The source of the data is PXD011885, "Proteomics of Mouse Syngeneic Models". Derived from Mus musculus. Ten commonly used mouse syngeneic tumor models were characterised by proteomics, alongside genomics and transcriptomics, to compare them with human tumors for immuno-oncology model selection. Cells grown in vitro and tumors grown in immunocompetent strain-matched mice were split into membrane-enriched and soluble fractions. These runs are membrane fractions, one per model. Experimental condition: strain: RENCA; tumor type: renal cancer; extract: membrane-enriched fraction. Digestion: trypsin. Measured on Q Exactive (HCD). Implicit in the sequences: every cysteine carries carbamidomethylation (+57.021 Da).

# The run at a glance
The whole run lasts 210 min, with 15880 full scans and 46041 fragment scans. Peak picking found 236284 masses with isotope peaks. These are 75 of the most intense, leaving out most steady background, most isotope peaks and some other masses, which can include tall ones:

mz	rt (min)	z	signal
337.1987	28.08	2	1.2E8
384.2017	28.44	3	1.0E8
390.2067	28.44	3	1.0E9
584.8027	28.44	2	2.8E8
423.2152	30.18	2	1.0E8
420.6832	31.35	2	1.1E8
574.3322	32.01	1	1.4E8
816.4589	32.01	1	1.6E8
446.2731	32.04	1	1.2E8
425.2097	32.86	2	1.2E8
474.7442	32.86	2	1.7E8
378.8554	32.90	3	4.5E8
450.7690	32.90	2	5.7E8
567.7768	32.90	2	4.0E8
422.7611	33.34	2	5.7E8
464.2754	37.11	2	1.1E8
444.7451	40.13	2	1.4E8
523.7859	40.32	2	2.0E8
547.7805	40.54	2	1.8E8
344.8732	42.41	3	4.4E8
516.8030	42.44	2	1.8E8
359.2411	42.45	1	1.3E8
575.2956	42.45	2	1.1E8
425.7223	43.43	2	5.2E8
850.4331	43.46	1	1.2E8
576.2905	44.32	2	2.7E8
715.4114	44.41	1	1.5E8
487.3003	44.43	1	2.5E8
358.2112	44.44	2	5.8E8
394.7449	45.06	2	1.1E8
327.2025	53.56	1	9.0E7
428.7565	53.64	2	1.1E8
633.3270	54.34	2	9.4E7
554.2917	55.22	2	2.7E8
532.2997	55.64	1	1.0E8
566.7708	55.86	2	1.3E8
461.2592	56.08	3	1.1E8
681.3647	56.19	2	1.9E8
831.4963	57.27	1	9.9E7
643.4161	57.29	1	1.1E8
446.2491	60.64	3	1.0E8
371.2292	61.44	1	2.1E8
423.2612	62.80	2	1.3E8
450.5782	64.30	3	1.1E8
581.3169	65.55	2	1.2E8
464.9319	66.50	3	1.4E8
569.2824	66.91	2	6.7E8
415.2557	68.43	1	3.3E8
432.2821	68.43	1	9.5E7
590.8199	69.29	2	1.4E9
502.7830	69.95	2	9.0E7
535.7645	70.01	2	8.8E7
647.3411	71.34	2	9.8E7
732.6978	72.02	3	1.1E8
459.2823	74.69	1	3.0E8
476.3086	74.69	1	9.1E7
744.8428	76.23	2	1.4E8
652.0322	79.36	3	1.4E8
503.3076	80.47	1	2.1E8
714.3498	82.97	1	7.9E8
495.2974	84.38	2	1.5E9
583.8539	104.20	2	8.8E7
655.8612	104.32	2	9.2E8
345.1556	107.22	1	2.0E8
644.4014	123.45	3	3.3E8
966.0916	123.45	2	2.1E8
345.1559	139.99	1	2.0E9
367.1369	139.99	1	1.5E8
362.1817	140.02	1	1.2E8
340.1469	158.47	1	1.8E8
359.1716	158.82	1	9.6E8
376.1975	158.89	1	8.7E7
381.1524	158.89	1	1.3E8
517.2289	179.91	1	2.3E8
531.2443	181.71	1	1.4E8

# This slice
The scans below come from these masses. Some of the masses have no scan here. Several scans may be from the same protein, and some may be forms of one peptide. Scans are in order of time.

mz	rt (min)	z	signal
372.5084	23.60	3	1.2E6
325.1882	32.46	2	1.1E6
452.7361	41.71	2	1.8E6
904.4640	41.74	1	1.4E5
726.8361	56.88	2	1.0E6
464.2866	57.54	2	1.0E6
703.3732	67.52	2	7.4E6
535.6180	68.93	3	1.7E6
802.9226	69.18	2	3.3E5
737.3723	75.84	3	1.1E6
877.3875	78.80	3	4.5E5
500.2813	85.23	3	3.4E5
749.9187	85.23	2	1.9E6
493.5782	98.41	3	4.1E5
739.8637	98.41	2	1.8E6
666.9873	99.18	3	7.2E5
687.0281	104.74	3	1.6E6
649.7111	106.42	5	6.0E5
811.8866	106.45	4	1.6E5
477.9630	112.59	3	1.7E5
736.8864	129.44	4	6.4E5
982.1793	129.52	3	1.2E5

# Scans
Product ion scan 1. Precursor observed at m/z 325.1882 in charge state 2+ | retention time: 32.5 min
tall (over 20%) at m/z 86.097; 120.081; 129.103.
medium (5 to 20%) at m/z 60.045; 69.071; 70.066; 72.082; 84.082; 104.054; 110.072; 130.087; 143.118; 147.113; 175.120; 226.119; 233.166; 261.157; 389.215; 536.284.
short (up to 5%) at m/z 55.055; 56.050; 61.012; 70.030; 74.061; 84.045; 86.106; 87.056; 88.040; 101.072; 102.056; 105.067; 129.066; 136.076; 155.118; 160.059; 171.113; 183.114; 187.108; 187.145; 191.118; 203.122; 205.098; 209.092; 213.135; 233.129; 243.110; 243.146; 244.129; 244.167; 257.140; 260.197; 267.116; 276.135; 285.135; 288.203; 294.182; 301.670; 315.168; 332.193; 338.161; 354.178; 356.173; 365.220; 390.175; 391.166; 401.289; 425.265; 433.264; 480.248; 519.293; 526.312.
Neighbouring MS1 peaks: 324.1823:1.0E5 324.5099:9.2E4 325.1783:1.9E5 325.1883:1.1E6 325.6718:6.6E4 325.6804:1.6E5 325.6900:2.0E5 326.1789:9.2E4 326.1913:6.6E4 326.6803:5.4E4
Peptide call: none found

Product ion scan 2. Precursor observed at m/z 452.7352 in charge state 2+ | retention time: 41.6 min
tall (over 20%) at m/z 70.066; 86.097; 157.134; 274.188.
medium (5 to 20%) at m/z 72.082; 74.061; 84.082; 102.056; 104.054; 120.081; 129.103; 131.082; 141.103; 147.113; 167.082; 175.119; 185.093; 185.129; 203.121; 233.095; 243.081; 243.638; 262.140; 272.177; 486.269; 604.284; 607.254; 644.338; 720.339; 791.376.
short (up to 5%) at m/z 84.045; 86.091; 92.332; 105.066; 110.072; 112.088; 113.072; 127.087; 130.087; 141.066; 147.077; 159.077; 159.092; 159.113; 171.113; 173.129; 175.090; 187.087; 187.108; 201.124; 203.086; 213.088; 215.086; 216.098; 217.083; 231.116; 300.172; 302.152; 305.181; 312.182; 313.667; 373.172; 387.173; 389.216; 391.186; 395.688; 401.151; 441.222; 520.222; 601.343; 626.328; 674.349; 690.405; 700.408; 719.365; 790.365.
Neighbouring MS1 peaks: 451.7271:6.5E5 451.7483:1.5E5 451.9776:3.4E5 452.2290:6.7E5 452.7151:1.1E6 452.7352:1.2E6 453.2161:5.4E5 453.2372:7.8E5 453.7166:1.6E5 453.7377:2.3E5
Peptide call: LALSEEDK 0.99
Fragment assignments: imm(L/I) at 86.10 | a2 at 157.13 | b2 at 185.13 | y6 at 720.34 | y1-H2O at 129.10 | y5 at 607.25 | imm(K-NH3) at 84.08 | imm(E) at 102.06 | y2 at 262.14 | y7 at 791.38 | y1 at 147.11 | imm(E-H2O) at 84.05 | y1-NH3 at 130.09 | y3-H2O at 373.17 | y3 at 391.19 | y4 at 520.22

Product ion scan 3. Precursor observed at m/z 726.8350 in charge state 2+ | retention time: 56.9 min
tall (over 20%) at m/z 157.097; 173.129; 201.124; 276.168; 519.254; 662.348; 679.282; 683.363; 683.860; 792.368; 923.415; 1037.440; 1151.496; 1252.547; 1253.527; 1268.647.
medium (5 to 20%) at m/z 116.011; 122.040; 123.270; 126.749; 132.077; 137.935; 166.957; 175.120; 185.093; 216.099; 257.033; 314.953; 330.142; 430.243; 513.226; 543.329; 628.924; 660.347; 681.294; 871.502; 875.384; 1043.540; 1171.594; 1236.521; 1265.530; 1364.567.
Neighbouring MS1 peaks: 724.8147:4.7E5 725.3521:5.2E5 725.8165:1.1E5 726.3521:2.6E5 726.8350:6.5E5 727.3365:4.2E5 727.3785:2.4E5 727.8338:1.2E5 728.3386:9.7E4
Peptide call: TVTNNMLCAGDTR 0.99
Fragment assignments: a2 at 173.13 | y2 at 276.17 | y7 at 792.37 | y6 at 679.28 | y11 at 1252.55 | b2 at 201.12 | y8 at 923.42 | y5 at 519.25 | y10 at 1151.50 | int TN at 216.10 | y1 at 175.12 | int TNN at 330.14

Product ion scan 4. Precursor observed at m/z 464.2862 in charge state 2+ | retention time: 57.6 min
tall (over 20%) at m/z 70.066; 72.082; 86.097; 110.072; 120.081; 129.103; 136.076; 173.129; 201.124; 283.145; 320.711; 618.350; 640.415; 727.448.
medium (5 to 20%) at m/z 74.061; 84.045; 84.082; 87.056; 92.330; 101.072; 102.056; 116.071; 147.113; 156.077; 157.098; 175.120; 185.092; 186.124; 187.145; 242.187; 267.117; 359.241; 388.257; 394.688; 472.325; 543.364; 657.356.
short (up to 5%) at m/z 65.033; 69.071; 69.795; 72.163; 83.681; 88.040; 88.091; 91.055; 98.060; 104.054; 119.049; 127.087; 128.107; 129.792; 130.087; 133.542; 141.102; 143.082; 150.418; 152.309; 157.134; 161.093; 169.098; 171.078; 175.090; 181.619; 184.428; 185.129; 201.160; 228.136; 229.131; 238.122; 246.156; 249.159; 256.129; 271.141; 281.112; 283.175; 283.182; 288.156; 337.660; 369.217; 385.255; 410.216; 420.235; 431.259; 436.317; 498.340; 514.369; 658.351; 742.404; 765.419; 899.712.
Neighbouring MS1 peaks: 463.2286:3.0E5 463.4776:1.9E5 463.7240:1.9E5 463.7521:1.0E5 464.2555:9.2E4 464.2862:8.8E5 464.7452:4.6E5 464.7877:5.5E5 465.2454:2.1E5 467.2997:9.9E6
Peptide call: TVSPALIAR 0.99
Fragment assignments: a2 at 173.13 | imm(L/I) at 86.10 | imm(P) at 70.07 | y7 at 727.45 | b2 at 201.12 | imm(V) at 72.08 | y6 at 640.42 | y6^2+ at 320.71 | int SP-CO at 157.10 | y5 at 543.36 | y1 at 175.12 | int SP at 185.09 | y3 at 359.24 | a1 at 74.06 | y4 at 472.33 | b3 at 288.16 | int PA at 169.10 | int SPA at 256.13 | int AL at 185.13 | y2 at 246.16 | int PA-CO at 141.10 | int AL-CO at 157.13 | y2-NH3 at 229.13

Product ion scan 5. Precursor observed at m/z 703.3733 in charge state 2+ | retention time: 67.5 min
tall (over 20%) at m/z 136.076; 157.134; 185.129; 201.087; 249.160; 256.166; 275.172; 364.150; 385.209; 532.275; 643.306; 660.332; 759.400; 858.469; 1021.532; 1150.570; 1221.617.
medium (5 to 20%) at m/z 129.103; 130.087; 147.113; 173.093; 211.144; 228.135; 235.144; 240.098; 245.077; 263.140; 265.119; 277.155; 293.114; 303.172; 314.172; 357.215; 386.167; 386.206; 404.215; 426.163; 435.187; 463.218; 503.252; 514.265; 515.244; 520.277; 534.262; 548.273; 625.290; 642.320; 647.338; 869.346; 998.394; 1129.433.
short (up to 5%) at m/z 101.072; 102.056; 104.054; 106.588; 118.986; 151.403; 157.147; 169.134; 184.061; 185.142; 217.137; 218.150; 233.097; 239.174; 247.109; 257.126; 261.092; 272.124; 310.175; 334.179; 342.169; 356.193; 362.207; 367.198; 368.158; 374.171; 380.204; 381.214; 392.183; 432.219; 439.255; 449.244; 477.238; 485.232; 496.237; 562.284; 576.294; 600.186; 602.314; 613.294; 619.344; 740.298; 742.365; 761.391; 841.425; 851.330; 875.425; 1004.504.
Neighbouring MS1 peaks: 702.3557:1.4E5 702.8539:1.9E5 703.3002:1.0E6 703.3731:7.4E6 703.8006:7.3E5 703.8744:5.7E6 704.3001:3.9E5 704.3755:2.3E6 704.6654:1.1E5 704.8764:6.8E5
Peptide call: ALAEYVVQQEGAK 0.99
Fragment assignments: b2 at 185.13 | y7 at 759.40 | a2 at 157.13 | y8 at 858.47 | imm(Y) at 136.08 | y9 at 1021.53 | int AE at 201.09 | y6 at 660.33 | b3 at 256.17 | y11 at 1221.62 | int AEY at 364.15 | y10 at 1150.57 | y6-NH3 at 643.31 | b4 at 385.21 | y5 at 532.28 | y3 at 275.17 | y4 at 404.22 | int AEYV at 463.22 | y6-H2O at 642.32 | y5-NH3 at 515.24 | y1 at 147.11 | int YV-CO at 235.14 | int AE-CO at 173.09 | b6 at 647.34 | a4 at 357.22 | int YV at 263.14 | y1-H2O at 129.10 | int LAE at 314.17 | a5 at 520.28 | y1-NH3 at 130.09 | b5 at 548.27 | int VQ at 228.14 | y5-H2O at 514.27 | int EY-CO at 265.12 | int EY at 293.11 | y4-H2O at 386.21 | int QQE at 386.17 | y9-NH3 at 1004.50 | imm(E) at 102.06 | int QQ at 257.13 | int EYV at 392.18 | a6 at 619.34 | int LAEY at 477.24 | y2 at 218.15 | int EYV-H2O at 374.17 | imm(Q) at 101.07 | int VQQ at 356.19 | int QQE-H2O at 368.16 | y7^2+ at 380.20 | int YVV at 362.21 | b4-H2O at 367.20

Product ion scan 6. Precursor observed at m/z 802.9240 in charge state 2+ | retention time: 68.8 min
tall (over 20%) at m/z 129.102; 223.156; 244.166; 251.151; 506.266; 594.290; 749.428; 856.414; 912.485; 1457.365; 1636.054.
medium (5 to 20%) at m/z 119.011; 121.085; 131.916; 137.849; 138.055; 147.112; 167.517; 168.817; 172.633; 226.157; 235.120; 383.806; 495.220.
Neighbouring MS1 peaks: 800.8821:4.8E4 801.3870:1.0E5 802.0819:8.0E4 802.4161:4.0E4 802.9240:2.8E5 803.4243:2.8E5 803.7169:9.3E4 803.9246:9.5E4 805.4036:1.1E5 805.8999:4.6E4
Peptide call: HIDEVVYPPPVDPK 0.99
Fragment assignments: y2 at 244.17 | y7 at 749.43 | b7 at 856.41 | int PPPVD at 506.27 | a2 at 223.16 | b5 at 594.29 | b2 at 251.15 | y8 at 912.49 | y1-H2O at 129.10 | b4 at 495.22 | y2-H2O at 226.16 | y1 at 147.11

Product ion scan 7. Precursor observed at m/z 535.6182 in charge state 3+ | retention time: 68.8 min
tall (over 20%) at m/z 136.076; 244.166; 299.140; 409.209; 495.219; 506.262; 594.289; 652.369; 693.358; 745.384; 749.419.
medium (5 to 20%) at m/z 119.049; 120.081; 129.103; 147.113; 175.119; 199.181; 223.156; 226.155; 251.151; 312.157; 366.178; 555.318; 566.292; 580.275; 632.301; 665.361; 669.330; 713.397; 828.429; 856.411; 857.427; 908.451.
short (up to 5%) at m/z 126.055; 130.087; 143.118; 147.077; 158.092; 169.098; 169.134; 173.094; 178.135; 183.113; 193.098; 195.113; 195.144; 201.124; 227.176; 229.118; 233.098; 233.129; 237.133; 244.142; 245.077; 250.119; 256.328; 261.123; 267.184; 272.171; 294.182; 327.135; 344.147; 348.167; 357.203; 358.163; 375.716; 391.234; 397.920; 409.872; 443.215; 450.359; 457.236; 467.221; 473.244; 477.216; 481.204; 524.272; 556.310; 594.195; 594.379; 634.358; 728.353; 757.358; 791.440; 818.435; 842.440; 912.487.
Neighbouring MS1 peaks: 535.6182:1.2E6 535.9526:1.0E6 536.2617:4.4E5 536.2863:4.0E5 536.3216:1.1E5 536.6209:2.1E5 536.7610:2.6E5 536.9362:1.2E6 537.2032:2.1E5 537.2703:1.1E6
Same neutral mass as scan 6, at another charge and at about the same time. Recurring here: that scan's b2, b4, b5, y1, y2, y7 and y8.
Peptide call: HIDEVVYPPPVDPK 0.99
Fragment assignments: imm(Y) at 136.08 | int PPPVD at 506.26 | int PPVD at 409.21 | y2 at 244.17 | b5 at 594.29 | b6 at 693.36 | y7 at 749.42 | y6 at 652.37 | b4 at 495.22 | b2 at 251.15 | int PVD at 312.16 | a2 at 223.16 | a5 at 566.29 | y1-H2O at 129.10 | y5 at 555.32 | b3 at 366.18 | a6 at 665.36 | y1 at 147.11 | y2-H2O at 226.16 | y12-NH3^2+ at 669.33 | y8 at 912.49 | b4-H2O at 477.22 | y6-H2O at 634.36 | b3-H2O at 348.17 | int YP-CO at 233.13 | int PPV at 294.18 | int YP at 261.12 | int PPPV at 391.23 | int DEVV at 443.22 | int DEV at 344.15 | int PP at 195.11 | int ID at 229.12 | y1-NH3 at 130.09 | int DE at 245.08 | int IDE at 358.16 | int ID-CO at 201.12

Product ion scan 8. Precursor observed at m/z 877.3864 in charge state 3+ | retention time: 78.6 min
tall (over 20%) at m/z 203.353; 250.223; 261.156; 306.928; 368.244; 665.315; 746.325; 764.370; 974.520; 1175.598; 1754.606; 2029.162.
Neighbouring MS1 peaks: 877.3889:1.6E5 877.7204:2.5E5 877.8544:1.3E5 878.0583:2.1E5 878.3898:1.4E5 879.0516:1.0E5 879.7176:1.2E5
Peptide call: SGGNQDLHDACQGDSGGPLVCMINK 0.60
Fragment assignments: y11 at 1175.60 | y5 at 665.32 | y6 at 764.37 | y8 at 974.52 | y2 at 261.16

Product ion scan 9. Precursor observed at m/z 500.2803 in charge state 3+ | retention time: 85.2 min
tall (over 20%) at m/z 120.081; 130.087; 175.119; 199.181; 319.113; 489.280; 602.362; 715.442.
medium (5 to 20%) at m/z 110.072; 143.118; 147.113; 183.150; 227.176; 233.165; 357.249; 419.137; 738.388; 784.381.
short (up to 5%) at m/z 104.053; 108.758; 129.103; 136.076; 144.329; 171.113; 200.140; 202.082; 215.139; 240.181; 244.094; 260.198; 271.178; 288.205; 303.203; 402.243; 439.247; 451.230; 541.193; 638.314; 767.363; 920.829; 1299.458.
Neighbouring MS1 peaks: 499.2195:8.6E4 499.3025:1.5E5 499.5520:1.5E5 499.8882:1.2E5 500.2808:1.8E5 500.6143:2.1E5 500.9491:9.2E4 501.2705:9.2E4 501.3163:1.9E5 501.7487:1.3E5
Peptide call: LLAENNEIISNIR 0.99
Fragment assignments: y5 at 602.36 | y4 at 489.28 | y6 at 715.44 | y1 at 175.12 | a2 at 199.18 | b2 at 227.18 | b7 at 784.38 | y2-NH3 at 271.18 | b7-NH3 at 767.36 | b6-NH3 at 638.31 | int SN at 202.08 | int EN at 244.09 | y2 at 288.21 | y3 at 402.24

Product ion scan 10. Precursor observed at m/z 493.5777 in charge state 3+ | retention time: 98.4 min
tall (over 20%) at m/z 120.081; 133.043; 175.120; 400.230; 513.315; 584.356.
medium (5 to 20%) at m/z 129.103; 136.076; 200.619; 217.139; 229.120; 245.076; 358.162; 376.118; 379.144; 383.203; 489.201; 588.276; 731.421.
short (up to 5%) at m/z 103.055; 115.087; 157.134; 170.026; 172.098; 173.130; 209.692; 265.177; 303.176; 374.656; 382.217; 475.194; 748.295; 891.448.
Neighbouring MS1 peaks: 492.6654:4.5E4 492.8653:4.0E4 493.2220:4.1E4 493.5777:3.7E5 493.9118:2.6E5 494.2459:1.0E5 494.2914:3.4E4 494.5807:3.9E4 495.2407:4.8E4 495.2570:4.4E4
Peptide call: IDEMVCFALPQR 0.99
Fragment assignments: imm(F) at 120.08 | y3 at 400.23 | y5 at 584.36 | y4 at 513.32 | y1 at 175.12 | imm(C(cam)) at 133.04 | y3-NH3 at 383.20 | y6 at 731.42 | b4 at 489.20 | b3 at 358.16 | y3^2+ at 200.62 | b2 at 229.12 | int DEM at 376.12 | int DE at 245.08 | b5 at 588.28 | int CFA at 379.14 | b6 at 748.30 | y7 at 891.45 | y2 at 303.18

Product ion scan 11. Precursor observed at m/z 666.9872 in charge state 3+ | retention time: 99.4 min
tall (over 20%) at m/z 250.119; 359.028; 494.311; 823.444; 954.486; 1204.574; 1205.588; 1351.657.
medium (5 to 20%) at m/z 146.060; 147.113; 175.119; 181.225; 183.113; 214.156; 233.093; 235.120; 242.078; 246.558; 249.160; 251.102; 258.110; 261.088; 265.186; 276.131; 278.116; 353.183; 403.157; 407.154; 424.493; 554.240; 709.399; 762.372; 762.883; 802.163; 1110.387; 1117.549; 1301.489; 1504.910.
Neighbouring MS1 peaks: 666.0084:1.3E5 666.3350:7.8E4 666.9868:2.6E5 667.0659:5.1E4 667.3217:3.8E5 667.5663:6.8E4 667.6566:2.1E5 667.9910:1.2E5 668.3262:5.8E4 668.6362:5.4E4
Peptide call: NYEQLFSYMNSQPHLK 0.99
Fragment assignments: a2 at 250.12 | y4 at 494.31 | y8 at 954.49 | y7 at 823.44 | y11 at 1351.66 | y10 M+1 at 1205.59 | y10 at 1204.57 | y9 at 1117.55 | int PH at 235.12 | y6 at 709.40 | b2 at 278.12 | b2-NH3 at 261.09 | b3 at 407.15 | int EQ at 258.11 | int SY at 251.10 | y1 at 147.11 | int SY-H2O at 233.09

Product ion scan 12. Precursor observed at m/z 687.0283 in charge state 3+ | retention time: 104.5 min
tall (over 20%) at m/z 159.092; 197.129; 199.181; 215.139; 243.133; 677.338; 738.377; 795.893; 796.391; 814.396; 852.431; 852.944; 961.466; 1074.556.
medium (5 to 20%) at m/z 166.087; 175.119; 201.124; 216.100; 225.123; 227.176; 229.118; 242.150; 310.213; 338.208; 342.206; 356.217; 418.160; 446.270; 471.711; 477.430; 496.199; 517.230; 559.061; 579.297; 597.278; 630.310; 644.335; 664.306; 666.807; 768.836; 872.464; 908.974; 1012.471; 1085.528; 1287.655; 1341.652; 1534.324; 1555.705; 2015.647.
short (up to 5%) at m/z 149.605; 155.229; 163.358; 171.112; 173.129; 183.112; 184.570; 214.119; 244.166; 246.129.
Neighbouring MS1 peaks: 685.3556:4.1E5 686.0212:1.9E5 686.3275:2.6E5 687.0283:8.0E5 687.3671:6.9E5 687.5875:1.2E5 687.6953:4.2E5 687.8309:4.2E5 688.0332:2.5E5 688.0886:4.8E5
Peptide call: EIIIDSTNVIFHCAATVR 0.99
Fragment assignments: a2 at 215.14 | y8 at 961.47 | y9 at 1074.56 | y7-H2O at 796.39 | y14^2+ at 795.89 | b2 at 243.13 | y15^2+ at 852.43 | y7 at 814.40 | y13^2+ at 738.38 | y6 at 677.34 | int II-CO at 199.18 | y1 at 175.12 | y11 at 1287.66 | y16^2+ at 908.97 | int TV at 201.12 | int TN at 216.10 | int DSTN at 418.16 | y11^2+ at 644.34 | int ID at 229.12 | b3 at 356.22 | int II at 227.18 | b3-H2O at 338.21 | y4 at 446.27 | b2-H2O at 225.12 | int TV-H2O at 183.11 | int TV-CO at 173.13 | int NV at 214.12

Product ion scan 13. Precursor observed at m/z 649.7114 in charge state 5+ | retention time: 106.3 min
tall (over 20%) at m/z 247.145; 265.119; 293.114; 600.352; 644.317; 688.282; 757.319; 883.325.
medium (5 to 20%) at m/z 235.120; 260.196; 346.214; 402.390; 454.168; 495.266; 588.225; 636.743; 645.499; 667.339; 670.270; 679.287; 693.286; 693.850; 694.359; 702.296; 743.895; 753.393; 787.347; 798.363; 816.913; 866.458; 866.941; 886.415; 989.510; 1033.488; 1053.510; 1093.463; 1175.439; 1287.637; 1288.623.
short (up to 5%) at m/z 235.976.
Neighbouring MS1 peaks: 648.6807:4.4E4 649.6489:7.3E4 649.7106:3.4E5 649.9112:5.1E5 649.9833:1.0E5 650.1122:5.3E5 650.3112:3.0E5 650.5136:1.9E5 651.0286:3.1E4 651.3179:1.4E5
Peptide call: YEADEWDHEPLQVFVVPHSHNDPGWLK 0.90
Fragment assignments: y5 at 600.35 | y11^2+ at 644.32 | a2 at 265.12 | int PHSHND at 688.28 | b2 at 293.11 | b12^2+ at 757.32 | int VF at 247.15 | y15^2+ at 866.46 | b11^2+ at 693.29 | y11 at 1287.64 | int PH at 235.12 | y9 at 1053.51 | b10^2+ at 636.74 | y14^2+ at 816.91 | b9 at 1175.44 | b9^2+ at 588.23 | b26^3+ at 1033.49 | y2 at 260.20 | y12^2+ at 693.85 | int VFV at 346.21 | int SHND at 454.17

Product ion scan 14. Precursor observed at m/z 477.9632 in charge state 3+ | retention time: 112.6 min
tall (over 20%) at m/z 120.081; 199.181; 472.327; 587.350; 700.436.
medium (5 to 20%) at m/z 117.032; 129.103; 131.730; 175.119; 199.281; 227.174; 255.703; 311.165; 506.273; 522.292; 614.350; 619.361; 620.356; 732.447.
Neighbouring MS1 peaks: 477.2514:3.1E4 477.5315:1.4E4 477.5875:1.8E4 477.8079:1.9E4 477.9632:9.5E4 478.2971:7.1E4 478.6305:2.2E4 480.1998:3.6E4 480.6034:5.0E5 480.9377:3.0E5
Peptide call: HTVPALLLDLALR 0.99
Fragment assignments: y5 at 587.35 | y4 at 472.33 | int LL-CO at 199.18 | y6 at 700.44 | y1 at 175.12 | b6 at 619.36 | b7 at 732.45 | b5 at 506.27 | int LL at 227.17

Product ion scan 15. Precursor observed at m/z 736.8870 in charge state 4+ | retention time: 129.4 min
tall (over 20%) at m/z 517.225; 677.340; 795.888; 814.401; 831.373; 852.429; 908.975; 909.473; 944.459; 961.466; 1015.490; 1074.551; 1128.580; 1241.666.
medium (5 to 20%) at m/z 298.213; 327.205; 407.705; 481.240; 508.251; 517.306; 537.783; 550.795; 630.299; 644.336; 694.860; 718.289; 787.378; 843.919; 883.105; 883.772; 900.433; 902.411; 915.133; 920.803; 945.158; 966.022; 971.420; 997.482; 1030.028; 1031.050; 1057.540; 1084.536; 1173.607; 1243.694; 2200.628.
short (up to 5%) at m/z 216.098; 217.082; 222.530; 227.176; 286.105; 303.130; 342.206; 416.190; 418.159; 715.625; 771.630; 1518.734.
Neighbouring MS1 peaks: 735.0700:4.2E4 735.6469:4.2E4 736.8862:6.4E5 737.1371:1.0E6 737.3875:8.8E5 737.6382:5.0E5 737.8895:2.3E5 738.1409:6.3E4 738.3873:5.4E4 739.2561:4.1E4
Relative to scan 12, the neutral mass is about 885.46 Da heavier. Shared peaks include that scan's y6, y7, y8, y9, y11^2+, y14^2+, y15^2+ and y16^2+. Shifted by that mass: scan 12's b2 to 1128.58 (b10 here), b3 to 1241.67 (b11 here).
Peptide call: LALSEEDKEIIIDSTNVIFHCAATVR 0.99
Fragment assignments: y8 at 961.47 | b10 at 1128.58 | y14^2+ at 795.89 | b9 at 1015.49 | y9 at 1074.55 | y15^2+ at 852.43 | y7 at 814.40 | y6 at 677.34 | b11 at 1241.67 | y16^2+ M+1 at 909.47 | y16^2+ at 908.98 | y23^3+ at 883.11 | y24^3+ at 920.80 | y10 at 1173.61 | y9^2+ at 537.78 | y12^2+ at 694.86 | b9-H2O at 997.48 | y14-NH3^2+ at 787.38 | y11^2+ at 644.34 | y7^2+ at 407.71 | y18^2+ at 1030.03 | y15-NH3^2+ at 843.92 | b9^2+ at 508.25 | y8^2+ at 481.24 | y5 at 517.31 | int NVI at 327.21 | b3 at 298.21 | int II at 227.18 | int SE at 217.08 | int DSTN at 418.16 | int STN at 303.13 | int TN at 216.10

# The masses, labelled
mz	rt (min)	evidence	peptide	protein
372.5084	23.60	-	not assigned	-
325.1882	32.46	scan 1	not assigned	-
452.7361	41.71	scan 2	LALSEEDK	Far1
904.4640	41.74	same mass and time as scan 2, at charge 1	LALSEEDK	Far1
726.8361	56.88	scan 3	TVTNNMLCAGDTR	Plat
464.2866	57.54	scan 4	TVSPALIAR	Cand1
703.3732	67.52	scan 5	ALAEYVVQQEGAK	Far1
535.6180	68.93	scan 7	HIDEVVYPPPVDPK	Far1
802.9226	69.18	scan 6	HIDEVVYPPPVDPK	Far1
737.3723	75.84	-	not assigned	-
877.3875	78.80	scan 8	SGGNQDLHDACQGDSGGPLVCMINK (uncertain)	Plat, if the peptide is right
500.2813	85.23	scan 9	LLAENNEIISNIR	Man2a1
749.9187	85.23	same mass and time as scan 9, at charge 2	LLAENNEIISNIR	Man2a1
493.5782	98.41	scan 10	IDEMVCFALPQR	Atad3a
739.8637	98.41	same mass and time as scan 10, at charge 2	IDEMVCFALPQR	Atad3a
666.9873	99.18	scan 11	NYEQLFSYMNSQPHLK	Man2a1
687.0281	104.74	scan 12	EIIIDSTNVIFHCAATVR	Far1
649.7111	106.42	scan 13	YEADEWDHEPLQVFVVPHSHNDPGWLK	Man2a1
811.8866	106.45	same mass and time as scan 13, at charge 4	YEADEWDHEPLQVFVVPHSHNDPGWLK	Man2a1
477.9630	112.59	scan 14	HTVPALLLDLALR	a variant or close relative of Far1
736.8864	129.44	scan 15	LALSEEDKEIIIDSTNVIFHCAATVR	Far1
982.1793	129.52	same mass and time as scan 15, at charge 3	LALSEEDKEIIIDSTNVIFHCAATVR	Far1

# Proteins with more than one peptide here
- Scans 2, 5, 6, 7, 12, 14 and 15: 6 peptides of Fatty acyl-CoA reductase 1 (Far1, Q922J9) or of its close relatives.
- Scans 9, 11 and 13: 3 peptides of Alpha-mannosidase 2 (Man2a1, P27046). These scans cover residues 61-73, 155-181 and 440-455 of its 1150 residues.